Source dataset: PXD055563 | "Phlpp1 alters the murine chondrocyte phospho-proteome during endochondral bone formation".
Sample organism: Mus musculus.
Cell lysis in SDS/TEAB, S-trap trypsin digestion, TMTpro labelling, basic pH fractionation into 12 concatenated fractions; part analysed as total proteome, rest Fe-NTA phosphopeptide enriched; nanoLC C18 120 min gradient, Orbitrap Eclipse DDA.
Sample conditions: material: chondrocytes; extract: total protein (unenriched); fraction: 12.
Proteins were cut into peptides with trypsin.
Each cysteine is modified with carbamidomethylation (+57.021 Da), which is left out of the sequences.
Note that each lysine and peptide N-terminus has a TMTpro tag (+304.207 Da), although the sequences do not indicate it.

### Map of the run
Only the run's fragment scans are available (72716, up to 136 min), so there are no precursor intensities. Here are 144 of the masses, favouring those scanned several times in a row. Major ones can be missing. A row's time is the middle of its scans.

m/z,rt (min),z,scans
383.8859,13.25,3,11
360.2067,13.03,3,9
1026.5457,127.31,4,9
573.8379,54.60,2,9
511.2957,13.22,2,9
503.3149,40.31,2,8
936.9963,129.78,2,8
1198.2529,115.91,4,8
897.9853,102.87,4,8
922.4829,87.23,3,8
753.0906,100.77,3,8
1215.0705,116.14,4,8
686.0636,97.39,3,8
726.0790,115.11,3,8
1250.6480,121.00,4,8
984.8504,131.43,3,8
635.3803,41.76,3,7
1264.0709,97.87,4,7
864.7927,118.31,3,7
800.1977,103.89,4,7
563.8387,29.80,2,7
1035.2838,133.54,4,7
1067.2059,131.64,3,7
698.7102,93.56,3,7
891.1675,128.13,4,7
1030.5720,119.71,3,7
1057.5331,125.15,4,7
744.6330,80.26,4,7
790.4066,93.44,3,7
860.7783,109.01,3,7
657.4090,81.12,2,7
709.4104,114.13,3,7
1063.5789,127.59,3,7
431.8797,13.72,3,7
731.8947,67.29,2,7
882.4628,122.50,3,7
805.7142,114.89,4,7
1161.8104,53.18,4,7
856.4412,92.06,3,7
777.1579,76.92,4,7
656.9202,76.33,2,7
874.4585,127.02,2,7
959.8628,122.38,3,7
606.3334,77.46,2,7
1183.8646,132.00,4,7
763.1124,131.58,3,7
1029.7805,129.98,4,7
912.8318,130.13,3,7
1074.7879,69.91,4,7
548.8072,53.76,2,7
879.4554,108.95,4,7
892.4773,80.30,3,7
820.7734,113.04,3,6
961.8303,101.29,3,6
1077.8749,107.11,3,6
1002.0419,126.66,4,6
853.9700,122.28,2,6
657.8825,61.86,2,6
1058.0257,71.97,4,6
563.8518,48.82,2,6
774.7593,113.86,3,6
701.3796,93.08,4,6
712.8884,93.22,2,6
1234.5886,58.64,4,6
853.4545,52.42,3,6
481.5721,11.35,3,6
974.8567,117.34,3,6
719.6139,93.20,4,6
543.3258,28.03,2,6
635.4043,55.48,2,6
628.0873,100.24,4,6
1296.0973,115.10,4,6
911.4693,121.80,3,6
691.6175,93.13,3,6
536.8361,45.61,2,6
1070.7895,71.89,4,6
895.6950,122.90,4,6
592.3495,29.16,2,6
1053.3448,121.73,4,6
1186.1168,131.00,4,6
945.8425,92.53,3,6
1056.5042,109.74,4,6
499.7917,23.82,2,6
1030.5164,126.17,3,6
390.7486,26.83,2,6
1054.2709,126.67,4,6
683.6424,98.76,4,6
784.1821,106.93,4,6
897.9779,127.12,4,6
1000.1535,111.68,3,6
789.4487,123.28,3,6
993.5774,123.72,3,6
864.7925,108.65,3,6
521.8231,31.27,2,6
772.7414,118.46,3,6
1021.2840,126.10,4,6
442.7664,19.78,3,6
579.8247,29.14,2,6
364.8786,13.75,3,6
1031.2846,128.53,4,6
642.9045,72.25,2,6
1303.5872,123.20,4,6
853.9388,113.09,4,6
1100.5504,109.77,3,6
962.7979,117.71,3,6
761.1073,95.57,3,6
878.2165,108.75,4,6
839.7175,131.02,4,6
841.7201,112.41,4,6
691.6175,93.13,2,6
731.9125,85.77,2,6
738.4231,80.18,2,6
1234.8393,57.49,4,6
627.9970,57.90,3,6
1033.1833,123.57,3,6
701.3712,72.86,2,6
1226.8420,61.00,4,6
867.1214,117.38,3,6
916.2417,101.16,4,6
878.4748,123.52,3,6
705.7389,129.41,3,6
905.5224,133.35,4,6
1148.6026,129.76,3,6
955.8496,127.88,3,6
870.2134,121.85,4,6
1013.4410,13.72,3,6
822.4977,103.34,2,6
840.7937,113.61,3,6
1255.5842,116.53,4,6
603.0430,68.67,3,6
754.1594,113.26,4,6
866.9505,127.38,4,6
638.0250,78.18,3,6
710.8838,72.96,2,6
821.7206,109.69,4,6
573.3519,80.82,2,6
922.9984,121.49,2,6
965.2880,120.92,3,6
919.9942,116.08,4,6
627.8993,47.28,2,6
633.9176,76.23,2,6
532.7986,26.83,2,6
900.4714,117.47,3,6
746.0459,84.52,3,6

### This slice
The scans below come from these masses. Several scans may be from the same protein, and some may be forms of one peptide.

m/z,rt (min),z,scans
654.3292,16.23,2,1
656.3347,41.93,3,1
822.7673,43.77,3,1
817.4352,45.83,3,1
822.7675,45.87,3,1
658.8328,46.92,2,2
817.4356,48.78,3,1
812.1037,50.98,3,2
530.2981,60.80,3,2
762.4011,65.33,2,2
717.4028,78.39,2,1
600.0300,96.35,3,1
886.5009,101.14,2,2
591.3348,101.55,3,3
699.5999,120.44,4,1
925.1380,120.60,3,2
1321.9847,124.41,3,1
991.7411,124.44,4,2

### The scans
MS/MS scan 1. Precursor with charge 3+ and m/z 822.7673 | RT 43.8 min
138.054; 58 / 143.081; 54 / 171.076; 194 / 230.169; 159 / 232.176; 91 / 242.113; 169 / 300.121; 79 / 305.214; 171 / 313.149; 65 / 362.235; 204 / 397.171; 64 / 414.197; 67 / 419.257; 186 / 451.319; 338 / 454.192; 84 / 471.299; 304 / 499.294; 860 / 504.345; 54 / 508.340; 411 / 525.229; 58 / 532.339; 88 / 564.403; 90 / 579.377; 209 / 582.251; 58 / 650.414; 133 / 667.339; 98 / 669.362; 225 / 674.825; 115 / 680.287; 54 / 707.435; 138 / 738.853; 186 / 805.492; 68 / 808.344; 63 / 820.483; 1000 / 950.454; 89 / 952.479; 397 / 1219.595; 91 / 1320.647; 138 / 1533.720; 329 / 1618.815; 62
Explained peaks: 451.319 [y1 +K] | 508.340 [y2 +G] | 579.377 [y3 +A] | 650.414 [y4 +A] | 707.435 [y5 +G] | 820.483 [y6 +P[Oxidation]] | 362.235 [b1 +G] | 499.294 [b2 +H] | 669.362 [b4 +P[Oxidation]G] | 952.479 [b7 +P[Oxidation]P[Oxidation]G] | 1219.595 [b10 +PP[Oxidation]G] | 674.825 [b11++ +E] | 738.853 [b12++ +Q] | 1533.720 [b13 +G] | 471.299 [a2] | 143.081 [int. AA] | 171.076 [int. P[Oxidation]G] | 242.113 [int. P[Oxidation]GA] | 300.121 [int. P[Oxidation]GE] | 313.149 [int. P[Oxidation]GAA] | 397.171 [int. P[Oxidation]GP[Oxidation]P[Oxidation]] | 454.192 [int. P[Oxidation]GP[Oxidation]P[Oxidation]G] | 525.229 [int. PP[Oxidation]GEQ] | 582.251 [int. PP[Oxidation]GEQG] | 305.214 [intact tag]
Leading candidate: GHP[Oxidation]GP[Oxidation]P[Oxidation]GPP[Oxidation]GEQGLP[Oxidation]GAAGK (0.70)
Protein: Collagen alpha-1(XI) chain (Col11a1, Q61245) (or a close relative), if the peptide is right

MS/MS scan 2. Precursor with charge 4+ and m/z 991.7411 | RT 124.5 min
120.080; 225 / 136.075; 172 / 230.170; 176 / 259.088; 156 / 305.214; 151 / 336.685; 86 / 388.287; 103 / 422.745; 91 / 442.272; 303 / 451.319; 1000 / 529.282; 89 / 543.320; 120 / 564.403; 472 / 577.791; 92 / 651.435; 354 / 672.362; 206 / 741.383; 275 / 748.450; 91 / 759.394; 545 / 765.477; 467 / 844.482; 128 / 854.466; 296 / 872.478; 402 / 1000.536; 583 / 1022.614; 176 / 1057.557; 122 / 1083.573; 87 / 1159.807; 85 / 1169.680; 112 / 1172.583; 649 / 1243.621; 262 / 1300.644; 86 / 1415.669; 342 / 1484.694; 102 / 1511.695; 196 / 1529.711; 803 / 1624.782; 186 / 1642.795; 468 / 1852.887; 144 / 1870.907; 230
Explained peaks: 451.319 [y1 +K] | 564.403 [y2 +L] | 651.435 [y3 +S] | 765.477 [y4 +N] | 1022.614 [y7 +GSL] | 1169.680 [y8 +F] | 442.272 [b1 +H] | 543.320 [b2 +T] | 672.362 [b3 +E] | 336.685 [b3++] | 759.394 [b4 +S] | 872.478 [b5 +I] | 1000.536 [b6 +Q] | 1057.557 [b7 +G] | 529.282 [b7++] | 1172.583 [b8 +D] | 1243.621 [b9 +A] | 1300.644 [b10 +G] | 1415.669 [b11 +D] | 1529.711 [b12 +N] | 1642.795 [b13 +I] | 1870.907 [b15 +LD] | 748.450 [y4-NH3] | 741.383 [b4-H2O] | 854.466 [b5-H2O] | 577.791 [b8-H2O++] | 1511.695 [b12-H2O] | 1624.782 [b13-H2O] | 1852.887 [b15-H2O] | 844.482 [a5] | 120.080 [imm F] | 136.075 [imm Y] | 305.214 [intact tag]
Leading candidate: HTESIQGDAGDNILDYSDGMEEIFGSLNSLK (0.99)
Protein: Collagen alpha-1(XI) chain (Col11a1, Q61245)

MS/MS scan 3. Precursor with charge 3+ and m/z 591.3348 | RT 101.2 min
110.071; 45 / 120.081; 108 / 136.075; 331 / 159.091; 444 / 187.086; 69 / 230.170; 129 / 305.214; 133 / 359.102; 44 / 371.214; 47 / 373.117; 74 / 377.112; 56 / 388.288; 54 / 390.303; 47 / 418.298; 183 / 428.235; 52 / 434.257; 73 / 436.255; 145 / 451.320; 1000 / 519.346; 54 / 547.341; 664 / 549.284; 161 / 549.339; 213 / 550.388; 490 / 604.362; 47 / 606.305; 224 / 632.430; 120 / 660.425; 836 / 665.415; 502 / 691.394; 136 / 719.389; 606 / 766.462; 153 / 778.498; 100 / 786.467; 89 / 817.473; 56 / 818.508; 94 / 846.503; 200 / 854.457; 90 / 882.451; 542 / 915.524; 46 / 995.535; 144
Explained peaks: 451.320 [y1 +K] | 550.388 [y2 +V] | 665.415 [y3 +D] | 766.462 [y4 +T] | 418.298 [b1 +L] | 547.341 [b2 +E] | 660.425 [b3 +L] | 846.503 [b4 +W] | 390.303 [a1] | 519.346 [a2] | 632.430 [a3] | 818.508 [a4] | 359.102 [int. CTD-H2O] | 377.112 [int. CTD] | 159.091 [imm W] | 305.214 [intact tag]
Leading candidate: LELWCTDVK (0.99)
Protein: 26S proteasome non-ATPase regulatory subunit 13 (Psmd13, Q9WVJ2)

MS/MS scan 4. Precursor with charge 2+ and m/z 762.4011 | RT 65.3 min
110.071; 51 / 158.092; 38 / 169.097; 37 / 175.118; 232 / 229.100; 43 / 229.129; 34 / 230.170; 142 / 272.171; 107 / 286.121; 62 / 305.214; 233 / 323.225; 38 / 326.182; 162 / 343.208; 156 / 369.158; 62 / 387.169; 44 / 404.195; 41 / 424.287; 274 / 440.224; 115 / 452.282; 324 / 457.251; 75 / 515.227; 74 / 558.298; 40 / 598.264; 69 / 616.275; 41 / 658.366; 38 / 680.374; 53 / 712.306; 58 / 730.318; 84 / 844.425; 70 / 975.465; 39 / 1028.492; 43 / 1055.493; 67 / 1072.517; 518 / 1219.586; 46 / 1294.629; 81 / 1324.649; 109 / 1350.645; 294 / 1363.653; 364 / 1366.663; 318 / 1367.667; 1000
Explained peaks: 175.118 [y1 +R] | 343.208 [y3 +PA] | 457.251 [y4 +N] | 558.298 [y5 +T] | 844.425 [y8 +GTQ] | 975.465 [y9 +M] | 1072.517 [y10 +P] | 452.282 [b1 +F] | 680.374 [b3 +PM] | 158.092 [y1-NH3] | 229.129 [y2-NH3] | 326.182 [y3-NH3] | 440.224 [y4-NH3] | 1055.493 [y10-NH3] | 424.287 [a1] | 286.121 [int. PMG] | 387.169 [int. PMGT] | 515.227 [int. PMGTQ] | 616.275 [int. PMGTQT] | 305.214 [intact tag]
Leading candidate: FPMGTQTNPAR (0.99)
Protein: Collagen alpha-1(XI) chain (Col11a1, Q61245)

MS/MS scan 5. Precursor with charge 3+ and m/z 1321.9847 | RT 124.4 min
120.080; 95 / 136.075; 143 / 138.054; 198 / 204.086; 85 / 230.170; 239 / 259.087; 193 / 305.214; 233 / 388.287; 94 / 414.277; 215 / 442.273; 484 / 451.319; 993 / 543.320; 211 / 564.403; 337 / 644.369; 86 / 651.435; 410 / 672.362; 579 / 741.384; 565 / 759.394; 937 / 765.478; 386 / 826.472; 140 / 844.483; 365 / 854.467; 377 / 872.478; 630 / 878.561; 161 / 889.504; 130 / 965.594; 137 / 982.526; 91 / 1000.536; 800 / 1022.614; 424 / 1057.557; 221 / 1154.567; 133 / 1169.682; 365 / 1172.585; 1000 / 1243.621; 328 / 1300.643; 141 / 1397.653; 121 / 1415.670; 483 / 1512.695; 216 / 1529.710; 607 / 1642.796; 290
Same neutral mass as scan 2, at another charge and at about the same time. Shared peaks include that scan's b12, b13, y1, y2, y3, y4, y7 and y8.
Explained peaks: 451.319 [y1 +K] | 564.403 [y2 +L] | 651.435 [y3 +S] | 765.478 [y4 +N] | 878.561 [y5 +L] | 965.594 [y6 +S] | 1022.614 [y7 +G] | 1169.682 [y8 +F] | 442.273 [b1 +H] | 543.320 [b2 +T] | 672.362 [b3 +E] | 759.394 [b4 +S] | 872.478 [b5 +I] | 1000.536 [b6 +Q] | 1057.557 [b7 +G] | 1172.585 [b8 +D] | 1243.621 [b9 +A] | 1300.643 [b10 +G] | 1415.670 [b11 +D] | 1529.710 [b12 +N] | 1642.796 [b13 +I] | 741.384 [b4-H2O] | 854.467 [b5-H2O] | 982.526 [b6-H2O] | 1154.567 [b8-H2O] | 1397.653 [b11-H2O] | 1512.695 [b12-NH3] | 414.277 [a1] | 644.369 [a3] | 844.483 [a5] | 120.080 [imm F] | 136.075 [imm Y] | 305.214 [intact tag]
Leading candidate: HTESIQGDAGDNILDYSDGMEEIFGSLNSLK (0.99)
Protein: Collagen alpha-1(XI) chain (Col11a1, Q61245)

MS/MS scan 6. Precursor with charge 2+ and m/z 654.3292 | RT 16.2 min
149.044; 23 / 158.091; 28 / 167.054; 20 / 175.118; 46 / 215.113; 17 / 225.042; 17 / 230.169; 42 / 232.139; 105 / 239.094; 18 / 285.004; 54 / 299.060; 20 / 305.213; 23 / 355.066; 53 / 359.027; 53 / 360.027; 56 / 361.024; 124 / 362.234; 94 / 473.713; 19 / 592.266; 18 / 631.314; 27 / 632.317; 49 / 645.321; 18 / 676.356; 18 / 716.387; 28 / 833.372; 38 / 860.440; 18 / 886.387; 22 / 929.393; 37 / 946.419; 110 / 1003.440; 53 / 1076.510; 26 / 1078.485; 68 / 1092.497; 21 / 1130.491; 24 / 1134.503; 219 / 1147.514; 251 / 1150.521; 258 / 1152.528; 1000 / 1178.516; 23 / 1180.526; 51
Explained peaks: 175.118 [y1 +R] | 232.139 [y2 +G] | 592.266 [y6] | 833.372 [y9 +P[Oxidation]GA] | 946.419 [y10 +P[Oxidation]] | 473.713 [y10++] | 362.234 [b1 +G] | 716.387 [b5] | 860.440 [b7 +SG] | 1076.510 [b9 +SE] | 158.091 [y1-NH3] | 215.113 [y2-NH3] | 929.393 [y10-NH3] | 645.321 [p-H2O++] | 305.213 [intact tag]
Leading candidate: GP[Oxidation]P[Oxidation]GASGSEGR (0.75)
Protein: Collagen alpha-1(XI) chain (Col11a1, Q61245), if the peptide is right

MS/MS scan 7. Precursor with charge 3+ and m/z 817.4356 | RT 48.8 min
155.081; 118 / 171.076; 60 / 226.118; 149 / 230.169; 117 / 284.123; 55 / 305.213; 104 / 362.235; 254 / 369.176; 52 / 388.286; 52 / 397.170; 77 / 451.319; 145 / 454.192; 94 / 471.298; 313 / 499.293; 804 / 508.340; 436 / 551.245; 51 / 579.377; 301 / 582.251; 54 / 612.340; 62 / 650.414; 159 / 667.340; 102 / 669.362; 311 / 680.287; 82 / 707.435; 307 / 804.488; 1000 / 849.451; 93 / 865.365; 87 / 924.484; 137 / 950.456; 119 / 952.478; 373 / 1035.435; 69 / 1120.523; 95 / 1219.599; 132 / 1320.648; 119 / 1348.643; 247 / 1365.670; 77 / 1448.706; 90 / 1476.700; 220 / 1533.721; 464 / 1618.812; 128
Explained peaks: 451.319 [y1 +K] | 508.340 [y2 +G] | 579.377 [y3 +A] | 650.414 [y4 +A] | 707.435 [y5 +G] | 804.488 [y6 +P] | 362.235 [b1 +G] | 499.293 [b2 +H] | 612.340 [b3 +P[Oxidation]] | 669.362 [b4 +G] | 952.478 [b7 +P[Oxidation]P[Oxidation]G] | 1219.599 [b10 +PP[Oxidation]G] | 1348.643 [b11 +E] | 1476.700 [b12 +Q] | 1533.721 [b13 +G] | 471.298 [a2] | 924.484 [a7] | 1320.648 [a11] | 1448.706 [a12] | 155.081 [int. GP] | 171.076 [int. P[Oxidation]G] | 226.118 [int. PGA] | 284.123 [int. P[Oxidation]GP[Oxidation]] | 397.170 [int. P[Oxidation]GP[Oxidation]P[Oxidation]] | 454.192 [int. P[Oxidation]GP[Oxidation]P[Oxidation]G] | 551.245 [int. P[Oxidation]GP[Oxidation]P[Oxidation]GP] | 582.251 [int. PP[Oxidation]GEQG] | 305.213 [intact tag]
Leading candidate: GHP[Oxidation]GP[Oxidation]P[Oxidation]GPP[Oxidation]GEQGLPGAAGK (0.70)
Protein: Collagen alpha-1(XI) chain (Col11a1, Q61245) (or a close relative), if the peptide is right

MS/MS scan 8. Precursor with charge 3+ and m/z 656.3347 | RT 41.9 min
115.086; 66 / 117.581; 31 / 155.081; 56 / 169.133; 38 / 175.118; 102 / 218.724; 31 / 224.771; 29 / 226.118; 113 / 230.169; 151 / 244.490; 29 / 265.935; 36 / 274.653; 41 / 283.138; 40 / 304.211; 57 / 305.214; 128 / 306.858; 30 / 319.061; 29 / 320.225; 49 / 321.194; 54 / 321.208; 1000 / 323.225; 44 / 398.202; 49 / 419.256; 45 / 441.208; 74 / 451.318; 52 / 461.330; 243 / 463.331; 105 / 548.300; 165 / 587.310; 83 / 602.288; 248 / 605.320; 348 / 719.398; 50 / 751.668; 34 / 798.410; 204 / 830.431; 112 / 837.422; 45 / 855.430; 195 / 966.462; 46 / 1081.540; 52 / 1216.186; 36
Explained peaks: 175.118 [y1 +R] | 602.288 [y6] | 798.410 [y8 +PV] | 855.430 [y9 +G] | 419.256 [b2 +GG] | 548.300 [b3 +E] | 605.320 [b4 +G] | 830.431 [b6 +PQ] | 441.208 [y4-NH3] | 837.422 [y9-H2O] | 966.462 [y10-NH3] | 587.310 [b4-H2O] | 283.138 [int. GPQ] | 305.214 [intact tag]
Leading candidate: GGEGPQGPQGPVGSPGER (0.90)
Protein: Collagen alpha-1(XI) chain (Col11a1, Q61245)

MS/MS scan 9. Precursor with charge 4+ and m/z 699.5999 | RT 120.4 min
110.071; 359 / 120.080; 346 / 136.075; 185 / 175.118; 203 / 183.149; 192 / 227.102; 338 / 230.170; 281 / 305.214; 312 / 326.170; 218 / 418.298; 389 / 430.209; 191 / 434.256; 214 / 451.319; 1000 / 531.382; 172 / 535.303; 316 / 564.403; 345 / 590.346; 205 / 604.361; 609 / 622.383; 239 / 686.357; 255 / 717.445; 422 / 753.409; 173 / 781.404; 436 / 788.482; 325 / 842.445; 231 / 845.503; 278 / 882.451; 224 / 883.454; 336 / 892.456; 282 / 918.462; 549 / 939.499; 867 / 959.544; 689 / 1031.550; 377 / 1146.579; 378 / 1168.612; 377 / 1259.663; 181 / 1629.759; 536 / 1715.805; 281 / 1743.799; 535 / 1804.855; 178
Explained peaks: 175.118 [y1 +R] | 686.357 [y6] | 842.445 [y8 +GV] | 939.499 [y9 +P] | 1804.855 [y16] | 434.256 [b1 +E] | 535.303 [b2 +T] | 892.456 [b5 +IED] | 1629.759 [b11] | 1743.799 [b12 +N] | 1715.805 [a12] | 110.071 [imm H] | 305.214 [intact tag]
Leading candidate: ETIEDVEEMLNNLPGVTSVHSR with a sodium ion in place of a proton (+21.982 Da); the site is not settled (0.40)
Protein: 26S proteasome non-ATPase regulatory subunit 13 (Psmd13, Q9WVJ2), if the peptide is right

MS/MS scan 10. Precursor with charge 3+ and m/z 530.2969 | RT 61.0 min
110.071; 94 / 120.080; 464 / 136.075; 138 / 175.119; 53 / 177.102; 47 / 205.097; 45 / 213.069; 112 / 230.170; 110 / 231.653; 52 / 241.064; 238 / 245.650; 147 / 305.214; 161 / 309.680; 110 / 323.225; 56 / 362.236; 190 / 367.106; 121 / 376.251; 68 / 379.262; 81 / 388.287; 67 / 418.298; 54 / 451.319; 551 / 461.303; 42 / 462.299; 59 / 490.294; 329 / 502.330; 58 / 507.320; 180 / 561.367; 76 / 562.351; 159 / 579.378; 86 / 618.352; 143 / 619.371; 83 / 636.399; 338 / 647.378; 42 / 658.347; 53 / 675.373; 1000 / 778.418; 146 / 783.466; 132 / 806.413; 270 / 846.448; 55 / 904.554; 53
Explained peaks: 451.319 [y1 +K] | 579.378 [y2 +Q] | 636.399 [y3 +G] | 783.466 [y4 +F] | 362.236 [b1 +G] | 490.294 [b2 +Q] | 618.352 [b3 +Q] | 675.373 [b4 +G] | 806.413 [b5 +M] | 561.367 [y2-H2O] | 562.351 [y2-NH3] | 619.371 [y3-NH3] | 658.347 [b4-NH3] | 462.299 [a2] | 647.378 [a4] | 778.418 [a5] | 177.102 [int. FG-CO] | 205.097 [int. FG] | 120.080 [imm F] | 305.214 [intact tag]
Leading candidate: GQQGMFGQK (0.99)
Protein: Collagen alpha-1(XI) chain (Col11a1, Q61245)

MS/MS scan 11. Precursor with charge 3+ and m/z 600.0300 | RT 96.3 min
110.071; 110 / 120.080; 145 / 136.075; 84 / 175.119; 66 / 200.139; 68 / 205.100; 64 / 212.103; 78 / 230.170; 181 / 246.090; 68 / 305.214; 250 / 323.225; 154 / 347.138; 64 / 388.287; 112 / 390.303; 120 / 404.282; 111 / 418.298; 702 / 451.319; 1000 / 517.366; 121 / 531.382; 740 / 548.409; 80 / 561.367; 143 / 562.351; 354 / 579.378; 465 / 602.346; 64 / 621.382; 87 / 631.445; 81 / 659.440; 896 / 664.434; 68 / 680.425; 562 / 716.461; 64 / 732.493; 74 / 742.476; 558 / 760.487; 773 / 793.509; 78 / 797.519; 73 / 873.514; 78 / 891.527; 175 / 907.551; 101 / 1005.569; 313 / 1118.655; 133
Explained peaks: 451.319 [y1 +K] | 579.378 [y2 +Q] | 680.425 [y3 +T] | 793.509 [y4 +L] | 907.551 [y5 +N] | 418.298 [b1 +L] | 531.382 [b2 +L] | 659.440 [b3 +Q] | 760.487 [b4 +T] | 891.527 [b5 +M] | 1005.569 [b6 +N] | 1118.655 [b7 +L] | 561.367 [y2-H2O] | 562.351 [y2-NH3] | 742.476 [b4-H2O] | 873.514 [b5-H2O] | 390.303 [a1] | 631.445 [a3] | 732.493 [a4] | 246.090 [int. MN] | 347.138 [int. TMN] | 305.214 [intact tag]
Leading candidate: LLQTMNLTQK (0.99)
Protein: WASH complex subunit 4 (Washc4, Q3UMB9)

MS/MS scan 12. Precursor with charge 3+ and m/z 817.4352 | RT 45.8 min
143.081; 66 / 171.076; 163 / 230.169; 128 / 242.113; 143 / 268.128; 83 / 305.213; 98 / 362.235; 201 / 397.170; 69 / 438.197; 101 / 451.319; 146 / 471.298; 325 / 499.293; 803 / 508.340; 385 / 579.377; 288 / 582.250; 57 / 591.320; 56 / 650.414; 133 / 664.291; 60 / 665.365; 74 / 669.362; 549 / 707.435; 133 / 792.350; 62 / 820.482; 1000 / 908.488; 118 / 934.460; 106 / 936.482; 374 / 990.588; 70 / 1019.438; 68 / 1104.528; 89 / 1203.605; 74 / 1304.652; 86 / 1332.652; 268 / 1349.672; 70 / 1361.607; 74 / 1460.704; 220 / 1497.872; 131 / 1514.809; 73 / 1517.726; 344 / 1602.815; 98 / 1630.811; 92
Explained peaks: 451.319 [y1 +K] | 508.340 [y2 +G] | 579.377 [y3 +A] | 650.414 [y4 +A] | 707.435 [y5 +G] | 820.482 [y6 +P[Oxidation]] | 990.588 [y8 +GL] | 1514.809 [y13] | 362.235 [b1 +G] | 499.293 [b2 +H] | 669.362 [b4 +P[Oxidation]G] | 936.482 [b7 +PP[Oxidation]G] | 1203.605 [b10 +PP[Oxidation]G] | 1332.652 [b11 +E] | 1460.704 [b12 +Q] | 1517.726 [b13 +G] | 1630.811 [b14 +L] | 471.298 [a2] | 908.488 [a7] | 1304.652 [a11] | 1602.815 [a14] | 143.081 [int. AA] | 171.076 [int. P[Oxidation]G] | 242.113 [int. P[Oxidation]GA] | 268.128 [int. P[Oxidation]GP] | 397.170 [int. PP[Oxidation]GE] | 438.197 [int. P[Oxidation]GPP[Oxidation]G] | 582.250 [int. PP[Oxidation]GEQG] | 305.213 [intact tag]
Leading candidate: GHP[Oxidation]GPP[Oxidation]GPP[Oxidation]GEQGLP[Oxidation]GAAGK (0.65)
Protein: Collagen alpha-1(XI) chain (Col11a1, Q61245) (or a close relative), if the peptide is right

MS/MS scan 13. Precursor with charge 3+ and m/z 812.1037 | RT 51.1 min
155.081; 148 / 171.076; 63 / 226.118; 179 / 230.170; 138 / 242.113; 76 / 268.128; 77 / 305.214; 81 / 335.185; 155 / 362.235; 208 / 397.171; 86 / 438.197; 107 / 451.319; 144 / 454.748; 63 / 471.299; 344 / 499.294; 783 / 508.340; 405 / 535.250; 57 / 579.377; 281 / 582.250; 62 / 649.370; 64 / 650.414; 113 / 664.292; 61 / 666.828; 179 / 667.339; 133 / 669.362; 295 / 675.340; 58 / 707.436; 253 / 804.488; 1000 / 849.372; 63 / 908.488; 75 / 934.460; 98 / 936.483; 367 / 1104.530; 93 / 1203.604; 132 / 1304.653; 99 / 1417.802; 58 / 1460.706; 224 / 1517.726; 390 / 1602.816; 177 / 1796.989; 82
Explained peaks: 451.319 [y1 +K] | 508.340 [y2 +G] | 579.377 [y3 +A] | 650.414 [y4 +A] | 707.436 [y5 +G] | 804.488 [y6 +P] | 362.235 [b1 +G] | 499.294 [b2 +H] | 669.362 [b4 +P[Oxidation]G] | 335.185 [b4++] | 936.483 [b7 +PP[Oxidation]G] | 1203.604 [b10 +PP[Oxidation]G] | 666.828 [b11++ +E] | 1460.706 [b12 +Q] | 1517.726 [b13 +G] | 471.299 [a2] | 908.488 [a7] | 155.081 [int. GP] | 171.076 [int. P[Oxidation]G] | 226.118 [int. PGA] | 268.128 [int. P[Oxidation]GP] | 397.171 [int. PP[Oxidation]GE] | 438.197 [int. P[Oxidation]GPP[Oxidation]G] | 535.250 [int. P[Oxidation]GPP[Oxidation]GP] | 582.250 [int. PP[Oxidation]GEQG] | 305.214 [intact tag]
Leading candidate: GHP[Oxidation]GPP[Oxidation]GPP[Oxidation]GEQGLPGAAGK (0.65)
Protein: Collagen alpha-1(XI) chain (Col11a1, Q61245) (or a close relative), if the peptide is right

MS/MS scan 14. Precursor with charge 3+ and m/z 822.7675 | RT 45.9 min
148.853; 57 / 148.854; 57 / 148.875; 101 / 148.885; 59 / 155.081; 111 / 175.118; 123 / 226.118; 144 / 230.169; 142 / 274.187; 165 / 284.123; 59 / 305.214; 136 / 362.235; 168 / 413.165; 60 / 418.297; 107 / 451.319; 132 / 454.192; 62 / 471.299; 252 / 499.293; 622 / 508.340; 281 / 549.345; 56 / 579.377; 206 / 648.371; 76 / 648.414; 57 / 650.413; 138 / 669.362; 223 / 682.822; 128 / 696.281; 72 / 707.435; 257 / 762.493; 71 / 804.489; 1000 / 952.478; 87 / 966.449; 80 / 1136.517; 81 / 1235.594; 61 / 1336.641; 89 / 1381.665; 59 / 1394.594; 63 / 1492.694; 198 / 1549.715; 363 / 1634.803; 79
Explained peaks: 451.319 [y1 +K] | 508.340 [y2 +G] | 579.377 [y3 +A] | 650.413 [y4 +A] | 707.435 [y5 +G] | 804.489 [y6 +P] | 362.235 [b1 +G] | 499.293 [b2 +H] | 669.362 [b4 +P[Oxidation]G] | 952.478 [b7 +P[Oxidation]P[Oxidation]G] | 1235.594 [b10 +P[Oxidation]P[Oxidation]G] | 682.822 [b11++ +E] | 1492.694 [b12 +Q] | 1549.715 [b13 +G] | 471.299 [a2] | 155.081 [int. PG] | 226.118 [int. PGA] | 284.123 [int. P[Oxidation]GP[Oxidation]] | 413.165 [int. P[Oxidation]P[Oxidation]GE] | 454.192 [int. P[Oxidation]GP[Oxidation]P[Oxidation]G] | 305.214 [intact tag]
Leading candidate: GHP[Oxidation]GP[Oxidation]P[Oxidation]GP[Oxidation]P[Oxidation]GEQGLPGAAGK (0.75)
Protein: Collagen alpha-1(XI) chain (Col11a1, Q61245) (or a close relative), if the peptide is right

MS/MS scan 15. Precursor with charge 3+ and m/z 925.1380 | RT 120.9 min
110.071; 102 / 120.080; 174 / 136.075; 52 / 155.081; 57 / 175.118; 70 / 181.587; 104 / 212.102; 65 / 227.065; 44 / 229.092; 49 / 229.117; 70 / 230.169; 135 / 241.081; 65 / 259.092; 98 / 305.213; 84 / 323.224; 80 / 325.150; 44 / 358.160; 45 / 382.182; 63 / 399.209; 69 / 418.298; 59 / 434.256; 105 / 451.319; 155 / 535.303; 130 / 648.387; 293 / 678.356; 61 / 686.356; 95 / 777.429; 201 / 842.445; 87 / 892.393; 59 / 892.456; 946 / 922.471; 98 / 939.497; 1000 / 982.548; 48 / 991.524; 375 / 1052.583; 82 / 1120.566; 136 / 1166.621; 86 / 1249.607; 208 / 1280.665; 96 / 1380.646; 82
Explained peaks: 175.118 [y1 +R] | 399.209 [y3 +HS] | 686.356 [y6 +TSV] | 842.445 [y8 +GV] | 939.497 [y9 +P] | 1052.583 [y10 +L] | 1166.621 [y11 +N] | 1280.665 [y12 +N] | 434.256 [b1 +E] | 535.303 [b2 +T] | 648.387 [b3 +I] | 777.429 [b4 +E] | 892.456 [b5 +D] | 991.524 [b6 +V] | 1120.566 [b7 +E] | 1249.607 [b8 +E] | 1380.646 [b9 +M] | 382.182 [y3-NH3] | 922.471 [y9-NH3] | 155.081 [int. PG] | 229.092 [int. NN] | 229.117 [int. VE] | 241.081 [int. EE-H2O] | 259.092 [int. EE] | 358.160 [int. IED] | 110.071 [imm H] | 305.213 [intact tag]
Leading candidate: ETIEDVEEMLNNLPGVTSVHSR (0.99)
Protein: 26S proteasome non-ATPase regulatory subunit 13 (Psmd13, Q9WVJ2)

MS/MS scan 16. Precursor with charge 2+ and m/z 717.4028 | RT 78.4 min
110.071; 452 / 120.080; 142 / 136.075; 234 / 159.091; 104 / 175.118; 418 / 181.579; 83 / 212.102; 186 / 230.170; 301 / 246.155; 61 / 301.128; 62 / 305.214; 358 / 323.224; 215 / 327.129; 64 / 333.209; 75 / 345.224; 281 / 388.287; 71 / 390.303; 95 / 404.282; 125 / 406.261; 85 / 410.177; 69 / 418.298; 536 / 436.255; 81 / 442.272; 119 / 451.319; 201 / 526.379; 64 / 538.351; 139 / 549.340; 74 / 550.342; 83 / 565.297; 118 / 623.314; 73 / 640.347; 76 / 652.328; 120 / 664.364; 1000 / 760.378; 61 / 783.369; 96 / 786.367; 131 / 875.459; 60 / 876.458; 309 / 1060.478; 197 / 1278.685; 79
Explained peaks: 451.319 [y1 +K] | 538.351 [y2 +S] | 436.255 [b1 +M] | 565.297 [b2 +E] | 652.328 [b3 +S] | 783.369 [b4 +M] | 305.214 [intact tag]
Leading candidate: MESMLSK (0.80)
Protein: WASH complex subunit 4 (Washc4, Q3UMB9), if the peptide is right
Looks chimeric with: IMDPNIVGNEHYDVAR (3+, m/z 716.37): 175.118 [y1] | 246.155 [y2] | 345.224 [y3] | 549.340 [b2] | 623.314 [y5] | 664.364 [b3] | 760.378 [y6] | 875.459 [b5] | 1060.478 [y9]

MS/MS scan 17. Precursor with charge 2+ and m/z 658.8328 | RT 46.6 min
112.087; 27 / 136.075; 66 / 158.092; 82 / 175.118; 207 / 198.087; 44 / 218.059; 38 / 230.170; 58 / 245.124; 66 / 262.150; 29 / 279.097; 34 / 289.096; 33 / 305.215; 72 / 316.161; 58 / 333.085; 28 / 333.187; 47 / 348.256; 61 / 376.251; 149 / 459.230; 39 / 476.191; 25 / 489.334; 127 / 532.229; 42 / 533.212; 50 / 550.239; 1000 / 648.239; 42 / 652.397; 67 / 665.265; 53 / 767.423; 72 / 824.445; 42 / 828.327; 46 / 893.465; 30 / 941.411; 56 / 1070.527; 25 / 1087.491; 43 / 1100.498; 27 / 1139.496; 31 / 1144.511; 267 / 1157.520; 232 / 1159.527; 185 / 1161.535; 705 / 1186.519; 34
Explained peaks: 175.118 [y1 +R] | 262.150 [y2 +S] | 333.187 [y3 +A] | 550.239 [y5 +GC] | 665.265 [y6 +D] | 828.327 [y7 +Y] | 941.411 [y8 +L] | 376.251 [b1 +A] | 489.334 [b2 +L] | 652.397 [b3 +Y] | 767.423 [b4 +D] | 824.445 [b5 +G] | 158.092 [y1-NH3] | 245.124 [y2-NH3] | 316.161 [y3-NH3] | 476.191 [y4-NH3] | 532.229 [y5-H2O] | 533.212 [y5-NH3] | 648.239 [y6-NH3] | 348.256 [a1] | 218.059 [int. GC] | 279.097 [int. YD] | 289.096 [int. GCA] | 333.085 [int. DGC] | 112.087 [imm R-NH3] | 136.075 [imm Y] | 305.215 [intact tag]
Leading candidate: ALYDGCASR (0.99)
Protein: Collagen alpha-1(XI) chain (Col11a1, Q61245)

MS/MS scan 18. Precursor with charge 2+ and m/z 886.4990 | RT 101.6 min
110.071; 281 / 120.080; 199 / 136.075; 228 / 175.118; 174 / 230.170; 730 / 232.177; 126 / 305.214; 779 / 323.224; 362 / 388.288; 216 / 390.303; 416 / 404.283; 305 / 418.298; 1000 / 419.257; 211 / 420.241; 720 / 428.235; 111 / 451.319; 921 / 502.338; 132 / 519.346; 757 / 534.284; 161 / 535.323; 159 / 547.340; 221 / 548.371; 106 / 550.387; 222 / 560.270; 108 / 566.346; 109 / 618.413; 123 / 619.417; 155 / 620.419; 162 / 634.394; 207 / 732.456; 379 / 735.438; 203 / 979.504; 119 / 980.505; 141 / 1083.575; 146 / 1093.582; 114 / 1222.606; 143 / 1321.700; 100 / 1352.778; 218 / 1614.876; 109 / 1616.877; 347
Same neutral mass as scan 3, at another charge and at about the same time. Shared peaks include that scan's b1, b2, y1 and y2.
Explained peaks: 451.319 [y1 +K] | 550.387 [y2 +V] | 418.298 [b1 +L] | 547.340 [b2 +E] | 1222.606 [b7] | 390.303 [a1] | 519.346 [a2] | 305.214 [intact tag]
Leading candidate: LELWCTDVK (0.95)
Protein: 26S proteasome non-ATPase regulatory subunit 13 (Psmd13, Q9WVJ2)

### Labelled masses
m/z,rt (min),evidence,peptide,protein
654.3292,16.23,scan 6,GP[Oxidation]P[Oxidation]GASGSEGR (uncertain),"Col11a1, if the peptide is right"
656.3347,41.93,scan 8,GGEGPQGPQGPVGSPGER,Col11a1
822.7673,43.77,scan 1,GHP[Oxidation]GP[Oxidation]P[Oxidation]GPP[Oxidation]GEQGLP[Oxidation]GAAGK (uncertain),"Col11a1 (or a close relative), if the peptide is right"
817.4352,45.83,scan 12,GHP[Oxidation]GPP[Oxidation]GPP[Oxidation]GEQGLP[Oxidation]GAAGK (uncertain),"Col11a1 (or a close relative), if the peptide is right"
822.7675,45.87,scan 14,GHP[Oxidation]GP[Oxidation]P[Oxidation]GP[Oxidation]P[Oxidation]GEQGLPGAAGK (uncertain),"Col11a1 (or a close relative), if the peptide is right"
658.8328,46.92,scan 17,ALYDGCASR,Col11a1
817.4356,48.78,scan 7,GHP[Oxidation]GP[Oxidation]P[Oxidation]GPP[Oxidation]GEQGLPGAAGK (uncertain),"Col11a1 (or a close relative), if the peptide is right"
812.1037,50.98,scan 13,GHP[Oxidation]GPP[Oxidation]GPP[Oxidation]GEQGLPGAAGK (uncertain),"Col11a1 (or a close relative), if the peptide is right"
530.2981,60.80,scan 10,GQQGMFGQK,Col11a1
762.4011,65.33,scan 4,FPMGTQTNPAR,Col11a1
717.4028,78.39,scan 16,MESMLSK (uncertain),"Washc4, if the peptide is right"
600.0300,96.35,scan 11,LLQTMNLTQK,Washc4
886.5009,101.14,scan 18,LELWCTDVK,Psmd13
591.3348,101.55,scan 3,LELWCTDVK,Psmd13
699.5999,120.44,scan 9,ETIEDVEEMLNNLPGVTSVHSR + a sodium ion in place of a proton (+21.982 Da) (site open) (only a guess),"Psmd13, if the peptide is right"
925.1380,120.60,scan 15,ETIEDVEEMLNNLPGVTSVHSR,Psmd13
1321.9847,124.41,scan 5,HTESIQGDAGDNILDYSDGMEEIFGSLNSLK,Col11a1
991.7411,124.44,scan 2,HTESIQGDAGDNILDYSDGMEEIFGSLNSLK,Col11a1

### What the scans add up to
- Scans 2, 4, 5, 8, 10 and 17: 5 peptides of Collagen alpha-1(XI) chain (Col11a1, Q61245). These scans cover residues 1043-1060, 1172-1180, 1555-1585, 1593-1603 and 1750-1758 of its 1804 residues. Scans 1, 6, 7, 12, 13 and 14 may belong here too.
- Scans 3, 15 and 18: 2 peptides of 26S proteasome non-ATPase regulatory subunit 13 (Psmd13, Q9WVJ2). These scans cover residues 133-154 and 353-361 of its 376 residues. Scan 9 may belong here too.